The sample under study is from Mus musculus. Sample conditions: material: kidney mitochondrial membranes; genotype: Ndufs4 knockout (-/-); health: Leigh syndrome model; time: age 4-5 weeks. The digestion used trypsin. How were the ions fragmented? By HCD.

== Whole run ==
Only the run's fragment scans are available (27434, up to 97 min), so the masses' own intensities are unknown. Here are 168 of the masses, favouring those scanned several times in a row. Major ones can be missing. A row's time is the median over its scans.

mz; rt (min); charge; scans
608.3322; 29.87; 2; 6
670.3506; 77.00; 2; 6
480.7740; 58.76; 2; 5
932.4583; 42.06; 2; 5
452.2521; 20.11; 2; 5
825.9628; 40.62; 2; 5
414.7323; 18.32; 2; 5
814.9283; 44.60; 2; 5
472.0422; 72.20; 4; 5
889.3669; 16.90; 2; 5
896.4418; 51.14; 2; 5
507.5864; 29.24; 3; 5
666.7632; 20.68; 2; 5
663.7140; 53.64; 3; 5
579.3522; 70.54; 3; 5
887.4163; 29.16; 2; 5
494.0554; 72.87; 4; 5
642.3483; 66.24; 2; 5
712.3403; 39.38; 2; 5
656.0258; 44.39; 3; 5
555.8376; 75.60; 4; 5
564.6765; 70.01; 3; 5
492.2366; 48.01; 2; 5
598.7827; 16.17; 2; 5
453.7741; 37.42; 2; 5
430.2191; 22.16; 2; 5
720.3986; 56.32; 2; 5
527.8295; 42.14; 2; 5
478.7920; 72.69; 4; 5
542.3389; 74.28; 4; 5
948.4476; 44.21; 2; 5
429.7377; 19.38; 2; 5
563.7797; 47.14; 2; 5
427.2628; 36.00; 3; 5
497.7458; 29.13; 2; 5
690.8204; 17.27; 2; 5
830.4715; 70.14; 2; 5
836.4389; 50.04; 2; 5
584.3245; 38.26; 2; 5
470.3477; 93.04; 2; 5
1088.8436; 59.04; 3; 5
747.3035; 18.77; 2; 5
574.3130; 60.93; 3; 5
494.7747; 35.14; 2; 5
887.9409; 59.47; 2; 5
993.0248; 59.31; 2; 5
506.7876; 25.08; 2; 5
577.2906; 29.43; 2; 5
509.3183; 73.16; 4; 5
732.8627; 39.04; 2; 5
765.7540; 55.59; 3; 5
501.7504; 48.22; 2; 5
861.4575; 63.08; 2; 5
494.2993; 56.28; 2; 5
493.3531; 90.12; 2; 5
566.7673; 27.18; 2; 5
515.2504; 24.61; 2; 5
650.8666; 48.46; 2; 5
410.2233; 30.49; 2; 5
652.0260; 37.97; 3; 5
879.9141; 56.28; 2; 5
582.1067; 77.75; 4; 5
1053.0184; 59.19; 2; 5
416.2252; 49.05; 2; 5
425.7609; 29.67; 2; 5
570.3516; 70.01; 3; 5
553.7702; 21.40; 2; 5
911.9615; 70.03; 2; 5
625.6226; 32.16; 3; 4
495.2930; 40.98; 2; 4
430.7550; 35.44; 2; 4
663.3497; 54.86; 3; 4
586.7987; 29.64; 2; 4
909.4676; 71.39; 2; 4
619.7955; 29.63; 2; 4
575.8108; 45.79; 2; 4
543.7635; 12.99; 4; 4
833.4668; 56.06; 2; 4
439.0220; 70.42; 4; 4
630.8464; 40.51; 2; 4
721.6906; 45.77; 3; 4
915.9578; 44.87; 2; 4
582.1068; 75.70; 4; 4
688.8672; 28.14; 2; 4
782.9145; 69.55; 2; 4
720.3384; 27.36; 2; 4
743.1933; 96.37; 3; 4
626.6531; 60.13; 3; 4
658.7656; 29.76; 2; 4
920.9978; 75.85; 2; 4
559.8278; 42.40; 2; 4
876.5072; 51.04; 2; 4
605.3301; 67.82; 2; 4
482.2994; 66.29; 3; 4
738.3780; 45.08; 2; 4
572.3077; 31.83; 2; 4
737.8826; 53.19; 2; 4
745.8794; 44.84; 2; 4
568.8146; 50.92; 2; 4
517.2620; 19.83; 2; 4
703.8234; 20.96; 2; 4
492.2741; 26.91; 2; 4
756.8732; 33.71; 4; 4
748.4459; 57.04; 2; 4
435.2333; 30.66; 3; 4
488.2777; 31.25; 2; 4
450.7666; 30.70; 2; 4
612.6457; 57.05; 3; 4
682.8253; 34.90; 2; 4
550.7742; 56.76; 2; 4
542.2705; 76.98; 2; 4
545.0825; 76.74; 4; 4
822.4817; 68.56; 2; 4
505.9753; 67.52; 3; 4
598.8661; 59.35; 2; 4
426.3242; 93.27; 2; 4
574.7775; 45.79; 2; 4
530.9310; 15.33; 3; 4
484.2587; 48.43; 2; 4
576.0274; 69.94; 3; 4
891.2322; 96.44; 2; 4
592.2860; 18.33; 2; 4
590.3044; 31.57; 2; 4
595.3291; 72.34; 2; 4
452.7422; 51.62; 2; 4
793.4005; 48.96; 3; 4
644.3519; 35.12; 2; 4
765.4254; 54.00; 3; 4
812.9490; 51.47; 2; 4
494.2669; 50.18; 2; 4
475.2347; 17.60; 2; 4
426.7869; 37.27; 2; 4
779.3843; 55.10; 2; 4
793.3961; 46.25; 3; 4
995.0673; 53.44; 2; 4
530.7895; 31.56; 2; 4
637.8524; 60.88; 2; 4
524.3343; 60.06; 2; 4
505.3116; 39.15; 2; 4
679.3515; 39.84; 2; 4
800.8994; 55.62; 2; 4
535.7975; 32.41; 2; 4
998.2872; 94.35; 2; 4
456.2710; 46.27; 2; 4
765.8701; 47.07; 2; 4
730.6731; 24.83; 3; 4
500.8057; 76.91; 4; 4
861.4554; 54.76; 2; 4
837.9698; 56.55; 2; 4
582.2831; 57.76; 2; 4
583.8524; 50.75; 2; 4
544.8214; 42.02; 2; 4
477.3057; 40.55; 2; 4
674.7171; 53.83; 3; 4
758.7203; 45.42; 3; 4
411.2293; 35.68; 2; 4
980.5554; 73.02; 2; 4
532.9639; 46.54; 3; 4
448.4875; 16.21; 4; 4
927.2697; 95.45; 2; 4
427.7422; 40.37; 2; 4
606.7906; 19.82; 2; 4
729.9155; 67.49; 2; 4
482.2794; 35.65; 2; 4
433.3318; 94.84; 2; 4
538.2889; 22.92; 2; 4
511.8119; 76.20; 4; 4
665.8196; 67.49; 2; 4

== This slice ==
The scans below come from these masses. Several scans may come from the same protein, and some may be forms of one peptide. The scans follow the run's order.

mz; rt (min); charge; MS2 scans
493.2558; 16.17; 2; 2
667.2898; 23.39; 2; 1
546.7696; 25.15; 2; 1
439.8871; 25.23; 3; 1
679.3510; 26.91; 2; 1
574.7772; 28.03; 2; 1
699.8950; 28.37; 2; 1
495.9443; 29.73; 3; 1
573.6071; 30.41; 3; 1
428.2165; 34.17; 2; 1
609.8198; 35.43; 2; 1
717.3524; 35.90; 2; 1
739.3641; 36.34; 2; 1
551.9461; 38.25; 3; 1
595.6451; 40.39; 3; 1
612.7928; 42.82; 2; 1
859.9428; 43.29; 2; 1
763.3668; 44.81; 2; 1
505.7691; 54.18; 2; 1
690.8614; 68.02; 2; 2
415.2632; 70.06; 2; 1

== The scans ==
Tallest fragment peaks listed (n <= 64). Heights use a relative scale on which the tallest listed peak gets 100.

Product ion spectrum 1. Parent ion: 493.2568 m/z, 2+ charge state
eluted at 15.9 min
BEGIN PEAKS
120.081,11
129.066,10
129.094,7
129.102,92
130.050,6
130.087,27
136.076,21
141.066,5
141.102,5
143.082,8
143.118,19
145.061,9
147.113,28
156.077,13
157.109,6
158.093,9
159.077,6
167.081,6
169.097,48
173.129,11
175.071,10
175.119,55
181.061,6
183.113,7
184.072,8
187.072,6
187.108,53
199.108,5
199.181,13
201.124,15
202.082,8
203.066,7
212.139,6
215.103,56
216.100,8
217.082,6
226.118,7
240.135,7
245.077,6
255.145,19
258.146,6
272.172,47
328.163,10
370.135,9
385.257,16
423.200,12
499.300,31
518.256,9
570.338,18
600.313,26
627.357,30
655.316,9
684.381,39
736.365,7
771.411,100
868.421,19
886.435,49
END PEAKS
Ion assignments: internal GA at 129.066 | internal SG at 145.061 | y1-H2O at 157.109 | y1-NH3 at 158.093 | internal DS-CO at 175.071 | y1 at 175.119 | internal SGG-H2O at 184.072 | a2 at 187.108 | internal SGG at 202.082 | internal DS at 203.066 | b2 at 215.103 | y2-NH3 at 255.145 | y2 at 272.172 | y3 at 385.257 | y4 at 499.300 | y5 at 570.338 | y6 at 627.357 | y7 at 684.381 | y8 at 771.411 | y9-H2O at 868.421 | y9 at 886.435
Candidates, best first:
  VDSGGANLPR (prob. 99%)
From: Methylcrotonoyl-CoA carboxylase beta chain, mitochondrial (Mccc2, Q3ULD5)

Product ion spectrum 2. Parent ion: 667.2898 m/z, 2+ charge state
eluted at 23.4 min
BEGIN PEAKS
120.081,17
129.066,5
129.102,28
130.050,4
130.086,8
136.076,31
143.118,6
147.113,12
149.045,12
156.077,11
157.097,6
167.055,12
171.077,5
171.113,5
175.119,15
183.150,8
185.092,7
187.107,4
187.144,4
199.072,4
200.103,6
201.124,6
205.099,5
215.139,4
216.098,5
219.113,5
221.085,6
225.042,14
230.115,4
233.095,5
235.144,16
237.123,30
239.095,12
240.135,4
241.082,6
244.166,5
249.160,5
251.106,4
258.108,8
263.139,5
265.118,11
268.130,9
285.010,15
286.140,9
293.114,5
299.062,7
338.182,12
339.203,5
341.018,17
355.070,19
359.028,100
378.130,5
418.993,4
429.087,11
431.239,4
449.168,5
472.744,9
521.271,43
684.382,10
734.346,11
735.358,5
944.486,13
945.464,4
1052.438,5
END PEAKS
Ion assignments: y1-H2O at 129.102 | y1-NH3 at 130.086 | imm. Y at 136.076 | y1 at 147.113 | a2 at 237.123 | b2 at 265.118 | y8-NH3 at 1052.438
Candidates, best first:
  TYQENYEQMK (prob. 40%)
From: Methylcrotonoyl-CoA carboxylase beta chain, mitochondrial (Mccc2, Q3ULD5), if the peptide is right

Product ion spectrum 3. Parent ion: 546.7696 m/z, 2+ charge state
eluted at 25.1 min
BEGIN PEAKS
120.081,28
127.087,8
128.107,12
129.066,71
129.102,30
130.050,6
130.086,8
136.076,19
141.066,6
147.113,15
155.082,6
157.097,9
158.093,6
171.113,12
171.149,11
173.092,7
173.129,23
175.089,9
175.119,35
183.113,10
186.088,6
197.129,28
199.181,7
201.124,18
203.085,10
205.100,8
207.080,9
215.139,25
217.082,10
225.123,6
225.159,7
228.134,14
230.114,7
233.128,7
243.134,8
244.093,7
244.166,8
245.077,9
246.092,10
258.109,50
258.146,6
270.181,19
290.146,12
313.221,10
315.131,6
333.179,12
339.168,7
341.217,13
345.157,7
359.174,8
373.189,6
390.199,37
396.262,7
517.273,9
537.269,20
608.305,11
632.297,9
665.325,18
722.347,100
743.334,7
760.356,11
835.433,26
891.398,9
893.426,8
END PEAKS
Ion assignments: imm. F at 120.081 | b2 at 129.066 | y1-H2O at 129.102 | y1-NH3 at 130.086 | y1 at 147.113 | internal IG at 171.113 | internal GGA at 186.088 | internal EI-CO at 215.139 | internal EI-H2O at 225.123 | internal IGG at 228.134 | a3 at 230.114 | internal EI at 243.134 | internal GGE at 244.093 | b3 at 258.109 | y2-H2O at 258.146 | y3 at 333.179 | y4 at 390.199 | y5 at 537.269 | y6 at 608.305 | y7 at 665.325 | y8 at 722.347 | b9 at 760.356 | y9 at 835.433
Candidates, best first:
  GAEIGGAFGGEK (prob. 99%)
From: Alpha-aminoadipic semialdehyde dehydrogenase (Aldh7a1, Q9DBF1)

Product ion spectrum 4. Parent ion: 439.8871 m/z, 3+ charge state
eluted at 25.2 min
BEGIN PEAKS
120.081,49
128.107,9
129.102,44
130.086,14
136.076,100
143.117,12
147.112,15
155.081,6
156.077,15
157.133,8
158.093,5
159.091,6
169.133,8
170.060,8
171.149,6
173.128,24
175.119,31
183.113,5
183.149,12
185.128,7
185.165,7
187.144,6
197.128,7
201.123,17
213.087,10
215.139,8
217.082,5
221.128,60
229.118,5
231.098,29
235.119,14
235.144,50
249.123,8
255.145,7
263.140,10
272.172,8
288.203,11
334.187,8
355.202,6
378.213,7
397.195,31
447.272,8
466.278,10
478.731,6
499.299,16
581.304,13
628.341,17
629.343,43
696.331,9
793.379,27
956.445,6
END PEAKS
Ion assignments: imm. Y at 136.076 | y1-NH3 at 158.093 | y1 at 175.119 | a2 at 235.144 | b2 at 263.140 | y6 2+ at 397.195 | y3 at 466.278 | y7 2+ at 478.731 | y4 at 581.304 | y5 at 696.331 | y6 at 793.379 | y7 at 956.445
Candidates, best first:
  VYVYPDDKYR (prob. 99%)
From: Delta-1-pyrroline-5-carboxylate dehydrogenase, mitochondrial (Aldh4a1, Q8CHT0)

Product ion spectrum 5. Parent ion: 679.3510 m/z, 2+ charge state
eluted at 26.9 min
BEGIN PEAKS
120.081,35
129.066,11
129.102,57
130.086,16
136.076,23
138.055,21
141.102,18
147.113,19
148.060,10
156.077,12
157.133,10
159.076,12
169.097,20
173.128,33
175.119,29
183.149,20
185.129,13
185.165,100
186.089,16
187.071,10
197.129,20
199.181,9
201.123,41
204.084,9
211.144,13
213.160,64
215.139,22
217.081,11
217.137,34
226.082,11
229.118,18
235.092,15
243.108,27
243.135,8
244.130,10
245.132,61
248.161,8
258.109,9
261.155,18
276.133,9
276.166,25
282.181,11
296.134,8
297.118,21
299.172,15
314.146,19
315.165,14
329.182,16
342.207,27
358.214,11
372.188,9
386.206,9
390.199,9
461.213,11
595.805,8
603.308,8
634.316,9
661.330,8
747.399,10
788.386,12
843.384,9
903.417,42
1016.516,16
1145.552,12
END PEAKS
Ion assignments: y1-H2O at 129.102 | y1-NH3 at 130.086 | y1 at 147.113 | a2 at 185.165 | b2 at 213.160 | y2-NH3 at 244.130 | y2 at 261.155 | b3 at 342.207 | y3-H2O at 372.188 | y3 at 390.199 | y5 at 603.308 | y7 at 788.386 | y8 at 903.417 | y9 at 1016.516 | y10 at 1145.552
Candidates, best first:
  LVEIN[Deamidated]GQNVENK (prob. 99%)
From: Unconventional myosin-XVIIIa (Myo18a, Q9JMH9)

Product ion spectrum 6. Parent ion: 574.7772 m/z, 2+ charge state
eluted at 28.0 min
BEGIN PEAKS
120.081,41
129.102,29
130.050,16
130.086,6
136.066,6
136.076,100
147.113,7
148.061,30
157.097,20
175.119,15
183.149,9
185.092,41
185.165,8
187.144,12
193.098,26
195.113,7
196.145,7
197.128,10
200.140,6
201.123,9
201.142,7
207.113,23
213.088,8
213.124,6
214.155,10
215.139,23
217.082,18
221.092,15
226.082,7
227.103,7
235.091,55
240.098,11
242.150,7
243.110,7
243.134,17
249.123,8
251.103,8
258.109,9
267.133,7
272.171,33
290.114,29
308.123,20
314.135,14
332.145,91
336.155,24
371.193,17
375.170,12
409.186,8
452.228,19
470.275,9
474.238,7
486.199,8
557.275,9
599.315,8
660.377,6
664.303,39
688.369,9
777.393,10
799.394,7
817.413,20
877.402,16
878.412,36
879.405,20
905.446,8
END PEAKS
Ion assignments: y1-H2O at 130.050 | y1 at 148.061 | y2-H2O at 217.082 | y2 at 235.091 | y3-H2O at 314.135 | y3 at 332.145 | b3 at 375.170 | b4 at 474.238 | b5-H2O at 557.275 | a6 at 660.377 | b6 at 688.369 | b7 at 817.413
Candidates, best first:
  KMDVTIEPSE (prob. 99%)
From: Methylcrotonoyl-CoA carboxylase beta chain, mitochondrial (Mccc2, Q3ULD5)

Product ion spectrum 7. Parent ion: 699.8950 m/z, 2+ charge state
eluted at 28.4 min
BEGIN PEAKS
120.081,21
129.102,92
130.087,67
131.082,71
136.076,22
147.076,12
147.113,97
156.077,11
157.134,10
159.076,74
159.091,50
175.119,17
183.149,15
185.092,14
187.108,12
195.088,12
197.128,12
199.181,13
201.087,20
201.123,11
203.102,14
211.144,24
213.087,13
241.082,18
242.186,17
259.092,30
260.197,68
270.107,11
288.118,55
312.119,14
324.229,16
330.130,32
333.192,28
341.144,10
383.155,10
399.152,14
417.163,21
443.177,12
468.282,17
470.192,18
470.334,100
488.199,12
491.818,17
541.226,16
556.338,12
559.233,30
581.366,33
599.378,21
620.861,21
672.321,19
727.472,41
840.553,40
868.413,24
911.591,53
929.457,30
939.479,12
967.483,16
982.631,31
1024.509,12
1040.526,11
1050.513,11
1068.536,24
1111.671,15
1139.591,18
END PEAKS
Ion assignments: y1-H2O at 129.102 | y1-NH3 at 130.087 | a2 at 131.082 | y1 at 147.113 | b2 at 159.076 | internal PI-CO at 183.149 | internal AE at 201.087 | internal PI at 211.144 | internal EE-H2O at 241.082 | y2-H2O at 242.186 | internal EE at 259.092 | y2 at 260.197 | b3-H2O at 270.107 | b3 at 288.118 | internal AEE-H2O at 312.119 | internal PII at 324.229 | internal AEE at 330.130 | b4-H2O at 399.152 | b4 at 417.163 | internal LKEP at 468.282 | b5-H2O at 470.192 | y4 at 470.334 | b5 at 488.199 | y9 2+ at 491.818 | b6-H2O at 541.226 | y10 2+ at 556.338 | b6 at 559.233 | y5-H2O at 581.366 | y5 at 599.378 | y11 2+ at 620.861 | b7 at 672.321 | y6 at 727.472 | y7 at 840.553 | y8 at 911.591 | b9 at 929.457 | y9 at 982.631 | y10 at 1111.671 | b11 at 1139.591
Candidates, best first:
  SAEEAALKEPIIK (prob. 99%)
From: Methylcrotonoyl-CoA carboxylase beta chain, mitochondrial (Mccc2, Q3ULD5)

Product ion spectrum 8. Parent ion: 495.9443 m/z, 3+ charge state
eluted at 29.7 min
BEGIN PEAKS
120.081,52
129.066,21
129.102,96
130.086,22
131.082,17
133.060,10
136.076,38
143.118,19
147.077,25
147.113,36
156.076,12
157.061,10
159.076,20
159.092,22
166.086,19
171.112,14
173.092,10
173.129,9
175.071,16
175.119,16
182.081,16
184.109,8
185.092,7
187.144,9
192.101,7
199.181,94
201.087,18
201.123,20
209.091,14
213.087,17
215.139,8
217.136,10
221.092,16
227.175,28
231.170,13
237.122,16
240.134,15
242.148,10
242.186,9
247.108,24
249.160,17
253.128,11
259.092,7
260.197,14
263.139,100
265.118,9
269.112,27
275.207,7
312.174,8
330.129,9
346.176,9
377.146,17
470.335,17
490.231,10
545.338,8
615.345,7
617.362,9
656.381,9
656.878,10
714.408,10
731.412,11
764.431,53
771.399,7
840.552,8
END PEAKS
Against scan 7, this peptide measures about 87.04 Da heavier. The peaks in common include scan 7's y1, y2, y4 and y7.
Ion assignments: y1-H2O at 129.102 | y1-NH3 at 130.086 | a2 at 147.077 | y1 at 147.113 | b2-H2O at 157.061 | b2 at 175.071 | y3 2+ at 187.144 | y2-H2O at 242.186 | y2 at 260.197 | y4 at 470.335 | y12 2+ at 656.381 | y12 2+ isotope at 656.878 | y7 at 840.552
Candidates, best first:
  SSAEEAALKEPIIK (prob. 90%)
From: Methylcrotonoyl-CoA carboxylase beta chain, mitochondrial (Mccc2, Q3ULD5)

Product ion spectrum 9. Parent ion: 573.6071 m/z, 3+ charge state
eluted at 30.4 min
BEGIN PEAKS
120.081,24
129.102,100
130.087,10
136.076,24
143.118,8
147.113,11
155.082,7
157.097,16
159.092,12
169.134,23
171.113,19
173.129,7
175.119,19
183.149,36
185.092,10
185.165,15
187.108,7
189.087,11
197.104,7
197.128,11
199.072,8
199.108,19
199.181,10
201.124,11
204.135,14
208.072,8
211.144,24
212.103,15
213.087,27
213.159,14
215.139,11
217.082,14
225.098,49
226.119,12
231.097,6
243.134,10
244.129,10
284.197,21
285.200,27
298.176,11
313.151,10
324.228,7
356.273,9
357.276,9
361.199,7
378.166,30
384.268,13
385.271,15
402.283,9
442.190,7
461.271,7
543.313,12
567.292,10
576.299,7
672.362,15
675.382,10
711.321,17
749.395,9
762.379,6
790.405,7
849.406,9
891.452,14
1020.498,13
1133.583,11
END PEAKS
Ion assignments: y1-H2O at 129.102 | y1-NH3 at 130.087 | y1 at 147.113 | imm. W at 159.092 | a2 at 171.113 | y2-NH3 at 187.108 | b2 at 199.108 | y2 at 204.135 | b3 at 298.176 | y4 at 461.271 | y5 at 576.299 | y12 2+ at 711.321 | y6 at 762.379 | y7 at 849.406
Candidates, best first:
  TPVPNTEMSWDKEGK (prob. 99%)
From: Serine beta-lactamase-like protein LACTB, mitochondrial (Lactb, Q9EP89)

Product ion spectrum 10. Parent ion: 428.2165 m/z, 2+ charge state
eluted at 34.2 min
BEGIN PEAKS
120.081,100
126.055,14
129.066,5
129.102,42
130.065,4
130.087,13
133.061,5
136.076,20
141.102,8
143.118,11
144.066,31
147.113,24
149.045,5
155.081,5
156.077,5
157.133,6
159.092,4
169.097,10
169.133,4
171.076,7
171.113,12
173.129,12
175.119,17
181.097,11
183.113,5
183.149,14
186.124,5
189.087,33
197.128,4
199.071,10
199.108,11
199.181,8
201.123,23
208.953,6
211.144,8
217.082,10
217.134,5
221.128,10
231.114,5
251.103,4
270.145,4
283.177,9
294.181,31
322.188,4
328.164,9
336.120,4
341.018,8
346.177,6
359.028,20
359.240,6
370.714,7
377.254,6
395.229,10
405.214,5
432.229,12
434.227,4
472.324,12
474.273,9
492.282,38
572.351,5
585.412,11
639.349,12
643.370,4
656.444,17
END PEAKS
Ion assignments: imm. F at 120.081 | y1-H2O at 129.102 | y1-NH3 at 130.087 | y1 at 147.113 | a2 at 189.087 | b2-H2O at 199.071 | b2 at 217.082 | y2 at 294.181 | internal TFP-H2O at 328.164 | internal TFP at 346.177 | y3 at 395.229 | y4-H2O at 474.273 | y4 at 492.282 | y5 at 639.349
Candidates, best first:
  DTFPTFK (prob. 99%)
From: ATP synthase peripheral stalk subunit F6, mitochondrial (Atp5pf, P97450)

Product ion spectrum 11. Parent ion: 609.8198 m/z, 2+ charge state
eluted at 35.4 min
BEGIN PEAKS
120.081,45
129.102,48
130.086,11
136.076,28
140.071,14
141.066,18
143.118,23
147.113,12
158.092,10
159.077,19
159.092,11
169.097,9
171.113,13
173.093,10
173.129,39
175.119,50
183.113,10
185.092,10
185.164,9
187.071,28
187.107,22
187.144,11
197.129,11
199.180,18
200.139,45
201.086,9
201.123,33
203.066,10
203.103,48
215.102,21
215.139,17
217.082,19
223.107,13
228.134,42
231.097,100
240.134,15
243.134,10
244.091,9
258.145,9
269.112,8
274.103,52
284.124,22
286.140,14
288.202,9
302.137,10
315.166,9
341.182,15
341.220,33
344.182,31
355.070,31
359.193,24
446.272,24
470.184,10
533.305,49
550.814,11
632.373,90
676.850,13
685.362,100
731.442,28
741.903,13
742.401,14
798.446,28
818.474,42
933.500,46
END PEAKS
Ion assignments: y1-NH3 at 158.092 | a2 at 159.077 | y1 at 175.119 | b2 at 187.071 | a3 at 258.145 | internal VDS-H2O at 284.124 | b3 at 286.140 | y2 at 288.202 | internal VDS at 302.137 | internal SGTL at 359.193 | y4 at 446.272 | b5-H2O at 470.184 | y5 at 533.305 | y6 at 632.373 | y7 at 731.442 | y8 at 818.474 | y9 at 933.500
Candidates, best first:
  ADVDSVVSGTLR (prob. 99%)
From: Delta-1-pyrroline-5-carboxylate dehydrogenase, mitochondrial (Aldh4a1, Q8CHT0)

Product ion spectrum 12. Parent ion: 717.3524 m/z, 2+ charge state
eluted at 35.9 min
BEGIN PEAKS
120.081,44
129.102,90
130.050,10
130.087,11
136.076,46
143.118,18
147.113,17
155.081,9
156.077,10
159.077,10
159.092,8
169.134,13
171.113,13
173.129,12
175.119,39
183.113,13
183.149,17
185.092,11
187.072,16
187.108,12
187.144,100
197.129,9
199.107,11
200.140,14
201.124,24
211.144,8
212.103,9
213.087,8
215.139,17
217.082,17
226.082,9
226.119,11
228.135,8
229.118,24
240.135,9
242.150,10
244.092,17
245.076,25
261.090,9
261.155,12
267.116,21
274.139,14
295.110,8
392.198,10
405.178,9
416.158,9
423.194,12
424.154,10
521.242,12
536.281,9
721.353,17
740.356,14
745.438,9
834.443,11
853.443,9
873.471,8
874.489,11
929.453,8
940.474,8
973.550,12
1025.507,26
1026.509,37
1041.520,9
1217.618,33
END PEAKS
Ion assignments: y1-H2O at 129.102 | y1-NH3 at 130.087 | y1 at 147.113 | a2 at 201.124 | b2 at 229.118 | y2 at 261.155 | y3 at 392.198 | y4 at 521.242 | y6 at 721.353 | y7 at 834.443
Candidates, best first:
  IDENQLSLEMNK (prob. 90%)
From: Neprilysin (Mme, Q61391)

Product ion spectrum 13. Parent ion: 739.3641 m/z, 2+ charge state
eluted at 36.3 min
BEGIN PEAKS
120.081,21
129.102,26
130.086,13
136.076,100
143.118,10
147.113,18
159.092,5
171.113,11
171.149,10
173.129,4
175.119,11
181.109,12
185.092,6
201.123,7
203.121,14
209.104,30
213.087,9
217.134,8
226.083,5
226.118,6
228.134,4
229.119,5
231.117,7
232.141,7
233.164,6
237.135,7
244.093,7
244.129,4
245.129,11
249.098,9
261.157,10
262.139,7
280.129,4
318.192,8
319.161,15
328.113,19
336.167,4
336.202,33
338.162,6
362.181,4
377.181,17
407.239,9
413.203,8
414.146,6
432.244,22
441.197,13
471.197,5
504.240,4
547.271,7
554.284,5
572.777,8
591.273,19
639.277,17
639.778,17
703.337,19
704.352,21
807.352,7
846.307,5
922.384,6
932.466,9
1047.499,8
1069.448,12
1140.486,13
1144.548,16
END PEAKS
Ion assignments: y1-H2O at 129.102 | y1-NH3 at 130.086 | imm. Y at 136.076 | a2 at 143.118 | y1 at 147.113 | b2 at 171.113 | y2-NH3 at 244.129 | y2 at 261.157 | internal PDD at 328.113 | internal PDDI at 441.197 | y4 at 504.240 | internal PDDII at 554.284 | y10 2+ at 572.777 | y5 at 591.273 | y6 at 704.352 | y8 at 932.466 | y9 at 1047.499 | y10 at 1144.548
Candidates, best first:
  IGYPDDIISNENK (prob. 99%)
From: Neprilysin (Mme, Q61391)
Probable second peptide in the scan: VVHAFDMEDLGDK, 2+, precursor 738.34. Ions: y2 at 262.139 | y3 at 319.161 | b3 at 336.202 | b4 at 407.239 | y4 at 432.244 | y5 at 547.271 | y7 at 807.352 | y8 at 922.384 | y9 at 1069.448 | y10 at 1140.486

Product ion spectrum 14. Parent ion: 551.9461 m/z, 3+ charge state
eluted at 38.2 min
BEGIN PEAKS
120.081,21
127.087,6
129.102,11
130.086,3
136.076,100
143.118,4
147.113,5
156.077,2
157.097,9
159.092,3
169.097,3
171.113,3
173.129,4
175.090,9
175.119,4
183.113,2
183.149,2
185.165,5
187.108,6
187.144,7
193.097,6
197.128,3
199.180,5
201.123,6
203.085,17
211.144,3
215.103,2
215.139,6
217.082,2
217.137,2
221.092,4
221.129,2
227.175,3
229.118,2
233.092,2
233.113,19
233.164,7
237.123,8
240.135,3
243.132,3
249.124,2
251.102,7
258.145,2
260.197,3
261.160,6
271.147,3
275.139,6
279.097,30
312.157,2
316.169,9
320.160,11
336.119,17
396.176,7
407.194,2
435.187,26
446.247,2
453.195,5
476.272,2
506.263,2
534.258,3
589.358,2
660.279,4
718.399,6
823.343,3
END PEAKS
Ion assignments: y1-H2O at 129.102 | y1-NH3 at 130.086 | imm. Y at 136.076 | y1 at 147.113 | b2-H2O at 240.135 | b2 at 258.145 | y2 at 260.197 | y4 at 476.272 | y5 at 589.358 | b6 at 660.279 | y6 at 718.399 | b7 at 823.343
Candidates, best first:
  KEEASDYLELDTIK (prob. 95%)
From: Endoplasmin (Hsp90b1, P08113)

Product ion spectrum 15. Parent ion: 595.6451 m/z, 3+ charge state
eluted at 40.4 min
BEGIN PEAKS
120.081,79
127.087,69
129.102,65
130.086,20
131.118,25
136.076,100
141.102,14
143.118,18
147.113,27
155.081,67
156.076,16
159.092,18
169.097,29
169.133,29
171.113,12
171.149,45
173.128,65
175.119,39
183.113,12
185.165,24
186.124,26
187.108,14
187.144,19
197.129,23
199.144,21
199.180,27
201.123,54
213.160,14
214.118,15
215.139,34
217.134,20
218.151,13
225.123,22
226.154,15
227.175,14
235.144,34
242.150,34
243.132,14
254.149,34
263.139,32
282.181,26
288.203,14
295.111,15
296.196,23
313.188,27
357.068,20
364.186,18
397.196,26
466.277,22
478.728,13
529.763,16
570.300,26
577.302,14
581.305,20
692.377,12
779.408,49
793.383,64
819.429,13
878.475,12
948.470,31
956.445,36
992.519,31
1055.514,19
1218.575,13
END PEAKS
Relative to scan 4, the neutral mass is about 467.27 Da heavier. Recurring here: scan 4's y1, y3, y4, y6, y6 2+, y7 and y7 2+.
Ion assignments: a2 at 127.087 | imm. Y at 136.076 | b2 at 155.081 | y1 at 175.119 | a3 at 226.154 | b3 at 254.149 | internal TVY at 364.186 | y6 2+ at 397.196 | y3 at 466.277 | y7 2+ at 478.728 | y4 at 581.305 | y6 at 793.383 | y7 at 956.445 | y8 at 1055.514 | y9 at 1218.575
Candidates, best first:
  GPVLTVYVYPDDKYR (prob. 99%)
From: Delta-1-pyrroline-5-carboxylate dehydrogenase, mitochondrial (Aldh4a1, Q8CHT0)

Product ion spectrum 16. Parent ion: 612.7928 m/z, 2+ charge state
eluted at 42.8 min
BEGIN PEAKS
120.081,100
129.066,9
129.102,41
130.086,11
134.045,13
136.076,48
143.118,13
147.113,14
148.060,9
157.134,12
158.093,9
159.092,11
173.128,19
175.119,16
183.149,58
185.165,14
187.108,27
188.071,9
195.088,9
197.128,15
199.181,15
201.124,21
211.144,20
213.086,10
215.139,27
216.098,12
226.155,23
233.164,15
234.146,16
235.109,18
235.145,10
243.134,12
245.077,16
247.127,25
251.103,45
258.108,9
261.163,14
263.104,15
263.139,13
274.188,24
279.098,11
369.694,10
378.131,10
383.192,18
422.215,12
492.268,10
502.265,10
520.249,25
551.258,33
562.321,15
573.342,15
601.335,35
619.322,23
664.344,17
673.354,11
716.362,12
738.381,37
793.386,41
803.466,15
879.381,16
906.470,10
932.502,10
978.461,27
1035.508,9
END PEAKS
Ion assignments: imm. F at 120.081 | y1 at 134.045 | a2 at 235.109 | y2 at 247.127 | b2 at 263.104 | b3 at 378.131 | b7 at 879.381 | b8 at 978.461
Candidates, best first:
  FDDPKFEVID (prob. 55%)
From: ATP synthase peripheral stalk subunit F6, mitochondrial (Atp5pf, P97450), if the peptide is right

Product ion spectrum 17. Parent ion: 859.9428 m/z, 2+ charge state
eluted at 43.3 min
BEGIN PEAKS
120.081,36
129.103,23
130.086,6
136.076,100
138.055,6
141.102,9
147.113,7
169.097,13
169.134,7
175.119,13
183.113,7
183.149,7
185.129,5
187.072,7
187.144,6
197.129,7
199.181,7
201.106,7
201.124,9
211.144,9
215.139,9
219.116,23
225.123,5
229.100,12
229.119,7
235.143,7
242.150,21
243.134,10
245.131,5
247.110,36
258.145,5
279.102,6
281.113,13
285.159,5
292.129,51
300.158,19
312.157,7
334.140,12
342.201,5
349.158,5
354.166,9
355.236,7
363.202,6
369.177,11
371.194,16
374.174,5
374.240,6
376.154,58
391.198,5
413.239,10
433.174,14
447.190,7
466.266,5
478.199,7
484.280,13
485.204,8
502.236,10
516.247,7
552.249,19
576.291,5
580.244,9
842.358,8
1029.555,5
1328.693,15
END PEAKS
Ion assignments: y1-H2O at 129.103 | y1-NH3 at 130.086 | imm. Y at 136.076 | y1 at 147.113 | y2-NH3 at 258.145 | b3 at 292.129 | a4 at 363.202 | y3 at 374.240 | b4 at 391.198 | y9 at 1029.555 | y12 at 1328.693
Candidates, best first:
  GAYVPAMADENIIVQK (prob. 75%)
From: Methylcrotonoyl-CoA carboxylase beta chain, mitochondrial (Mccc2, Q3ULD5), if the peptide is right

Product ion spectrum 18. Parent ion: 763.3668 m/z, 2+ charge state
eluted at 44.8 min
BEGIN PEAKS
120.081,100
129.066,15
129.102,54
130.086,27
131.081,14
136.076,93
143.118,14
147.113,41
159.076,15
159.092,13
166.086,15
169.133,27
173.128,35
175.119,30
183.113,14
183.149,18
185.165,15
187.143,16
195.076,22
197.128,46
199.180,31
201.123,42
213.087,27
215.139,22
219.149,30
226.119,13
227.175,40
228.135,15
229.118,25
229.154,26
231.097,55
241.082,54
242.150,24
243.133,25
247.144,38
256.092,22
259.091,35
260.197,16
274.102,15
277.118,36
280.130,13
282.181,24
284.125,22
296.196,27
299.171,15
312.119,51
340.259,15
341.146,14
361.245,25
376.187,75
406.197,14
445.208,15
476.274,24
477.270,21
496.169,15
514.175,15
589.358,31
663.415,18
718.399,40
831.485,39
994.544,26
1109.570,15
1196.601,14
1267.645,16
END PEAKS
Relative to scan 14, this peptide measures about 128.10 Da lighter. Recurring here: scan 14's y1, y2, y4, y5 and y6.
Ion assignments: y1-H2O at 129.102 | y1-NH3 at 130.086 | imm. Y at 136.076 | y1 at 147.113 | a2 at 231.097 | b2-H2O at 241.082 | internal ASD-H2O at 256.092 | b2 at 259.091 | y2 at 260.197 | internal ASD at 274.102 | b3-H2O at 312.119 | y3 at 361.245 | internal YLE at 406.197 | y4 at 476.274 | b5-H2O at 514.175 | y5 at 589.358 | y6 at 718.399 | y7 at 831.485 | y8 at 994.544 | y9 at 1109.570 | y10 at 1196.601 | y11 at 1267.645
Candidates, best first:
  EEASDYLELDTIK (prob. 99%)
From: Endoplasmin (Hsp90b1, P08113)

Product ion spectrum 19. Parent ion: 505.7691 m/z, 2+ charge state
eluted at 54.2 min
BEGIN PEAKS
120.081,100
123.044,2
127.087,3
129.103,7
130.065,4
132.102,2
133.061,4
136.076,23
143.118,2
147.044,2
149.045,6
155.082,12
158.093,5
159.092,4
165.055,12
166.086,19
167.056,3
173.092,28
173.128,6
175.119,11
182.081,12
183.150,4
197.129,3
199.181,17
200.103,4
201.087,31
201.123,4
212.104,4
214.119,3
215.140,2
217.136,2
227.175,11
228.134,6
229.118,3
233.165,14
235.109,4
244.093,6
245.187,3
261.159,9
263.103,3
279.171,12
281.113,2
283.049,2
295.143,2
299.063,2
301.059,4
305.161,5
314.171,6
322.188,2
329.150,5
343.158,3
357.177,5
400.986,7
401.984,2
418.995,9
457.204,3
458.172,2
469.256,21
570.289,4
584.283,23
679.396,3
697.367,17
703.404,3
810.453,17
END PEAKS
Ion assignments: imm. F at 120.081 | y1-NH3 at 158.093 | a2 at 173.092 | y1 at 175.119 | internal LI-CO at 199.181 | b2 at 201.087 | internal ID-CO at 201.123 | internal LI at 227.175 | internal ID at 229.118 | internal DF-CO at 235.109 | internal DF at 263.103 | internal FF at 295.143 | y2-NH3 at 305.161 | b3 at 314.171 | y2 at 322.188 | y3 at 469.256 | y4 at 584.283 | y5 at 697.367 | y6 at 810.453
Candidates, best first:
  AELIDFFR (prob. 99%)
From: Delta-1-pyrroline-5-carboxylate dehydrogenase, mitochondrial (Aldh4a1, Q8CHT0)

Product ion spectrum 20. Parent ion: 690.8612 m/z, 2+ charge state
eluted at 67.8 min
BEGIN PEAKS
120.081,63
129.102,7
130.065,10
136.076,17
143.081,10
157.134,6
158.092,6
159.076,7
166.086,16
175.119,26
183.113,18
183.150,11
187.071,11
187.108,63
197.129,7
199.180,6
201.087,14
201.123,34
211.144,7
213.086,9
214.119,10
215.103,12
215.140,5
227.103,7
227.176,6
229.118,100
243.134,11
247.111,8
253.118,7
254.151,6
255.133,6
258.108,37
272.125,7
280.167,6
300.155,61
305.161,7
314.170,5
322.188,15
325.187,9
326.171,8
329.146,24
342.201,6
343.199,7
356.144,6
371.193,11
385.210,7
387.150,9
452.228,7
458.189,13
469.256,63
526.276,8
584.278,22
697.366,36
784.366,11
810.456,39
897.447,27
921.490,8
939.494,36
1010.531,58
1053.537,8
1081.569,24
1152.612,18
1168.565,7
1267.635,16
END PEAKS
Compared with scan 19, the neutral mass is about 370.18 Da heavier. Recurring here: that scan's y1, y2, y3, y4, y5 and y6.
Ion assignments: imm. F at 120.081 | internal AA at 143.081 | y1-NH3 at 158.092 | internal DA-CO at 159.076 | y1 at 175.119 | internal DA at 187.071 | internal LI-CO at 199.180 | internal AE at 201.087 | a2 at 201.123 | internal AAA at 214.119 | internal EL-CO at 215.140 | internal LI at 227.176 | b2 at 229.118 | internal EL at 243.134 | internal DAA at 258.108 | internal AAE at 272.125 | b3 at 300.155 | y2-NH3 at 305.161 | internal AEL at 314.170 | y2 at 322.188 | internal DAAA at 329.146 | internal LID at 342.201 | a4 at 343.199 | b4 at 371.193 | internal AAEL at 385.210 | y3-NH3 at 452.228 | y3 at 469.256 | y4 at 584.278 | y5 at 697.366 | y6 at 810.456 | y7-H2O at 921.490 | y7 at 939.494 | y8 at 1010.531 | y9 at 1081.569 | y10 at 1152.612 | y11 at 1267.635
Candidates, best first:
  IDAAAELIDFFR (prob. 99%)
From: Delta-1-pyrroline-5-carboxylate dehydrogenase, mitochondrial (Aldh4a1, Q8CHT0)

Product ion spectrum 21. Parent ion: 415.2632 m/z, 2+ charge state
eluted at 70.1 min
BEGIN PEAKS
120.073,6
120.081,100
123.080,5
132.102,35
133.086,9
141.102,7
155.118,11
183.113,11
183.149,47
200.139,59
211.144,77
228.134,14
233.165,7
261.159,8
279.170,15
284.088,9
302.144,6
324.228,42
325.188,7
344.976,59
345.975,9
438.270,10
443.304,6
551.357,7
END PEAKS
Ion assignments: imm. F at 120.081 | y1 at 132.102 | internal IP-CO at 183.149 | a2 at 200.139 | internal IP at 211.144 | b2 at 228.134 | y2-H2O at 261.159 | y2 at 279.170 | internal IPL at 324.228 | b3 at 325.188 | b4 at 438.270 | b5 at 551.357
Candidates, best first:
  NIPLLFL (prob. 95%)
From: Methylcrotonoyl-CoA carboxylase beta chain, mitochondrial (Mccc2, Q3ULD5) (or a close relative)

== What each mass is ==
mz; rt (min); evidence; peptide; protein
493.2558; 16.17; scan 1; VDSGGANLPR; Mccc2
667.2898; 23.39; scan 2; TYQENYEQMK (only a guess); Mccc2, if the peptide is right
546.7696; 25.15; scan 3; GAEIGGAFGGEK; Aldh7a1
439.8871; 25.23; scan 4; VYVYPDDKYR; Aldh4a1
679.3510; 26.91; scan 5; LVEIN[Deamidated]GQNVENK; Myo18a
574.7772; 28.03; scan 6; KMDVTIEPSE; Mccc2
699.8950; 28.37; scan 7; SAEEAALKEPIIK; Mccc2
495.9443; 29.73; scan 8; SSAEEAALKEPIIK; Mccc2
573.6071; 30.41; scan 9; TPVPNTEMSWDKEGK; Lactb
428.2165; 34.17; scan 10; DTFPTFK; Atp5pf
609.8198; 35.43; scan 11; ADVDSVVSGTLR; Aldh4a1
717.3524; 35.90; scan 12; IDENQLSLEMNK; Mme
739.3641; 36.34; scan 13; IGYPDDIISNENK; Mme
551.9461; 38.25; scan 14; KEEASDYLELDTIK; Hsp90b1
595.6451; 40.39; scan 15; GPVLTVYVYPDDKYR; Aldh4a1
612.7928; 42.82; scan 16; FDDPKFEVID (uncertain); Atp5pf, if the peptide is right
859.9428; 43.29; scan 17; GAYVPAMADENIIVQK (uncertain); Mccc2, if the peptide is right
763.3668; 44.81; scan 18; EEASDYLELDTIK; Hsp90b1
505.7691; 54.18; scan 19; AELIDFFR; Aldh4a1
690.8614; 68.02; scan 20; IDAAAELIDFFR; Aldh4a1
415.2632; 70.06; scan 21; NIPLLFL; Mccc2 (or a close relative)

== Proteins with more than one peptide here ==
- Scans 1, 6, 7, 8 and 21: 5 peptides of Methylcrotonoyl-CoA carboxylase beta chain, mitochondrial (Mccc2, Q3ULD5). These scans cover residues 171-180, 299-308, 395-401 and 498-511 of its 563 residues. 1 of the peptides could also come from a close relative. Scans 2 and 17 may belong here too.
- Scans 4, 11, 15, 19 and 20: 5 peptides of Delta-1-pyrroline-5-carboxylate dehydrogenase, mitochondrial (Aldh4a1, Q8CHT0). These scans cover residues 159-170, 326-337 and 449-463 of its 562 residues.
- Scans 12 and 13: 2 peptides of Neprilysin (Mme, Q61391). These scans cover residues 264-275 and 480-492 of its 750 residues.
- Scans 14 and 18: 2 peptides of Endoplasmin (Hsp90b1, P08113). These scans cover residues 252-265 of its 802 residues.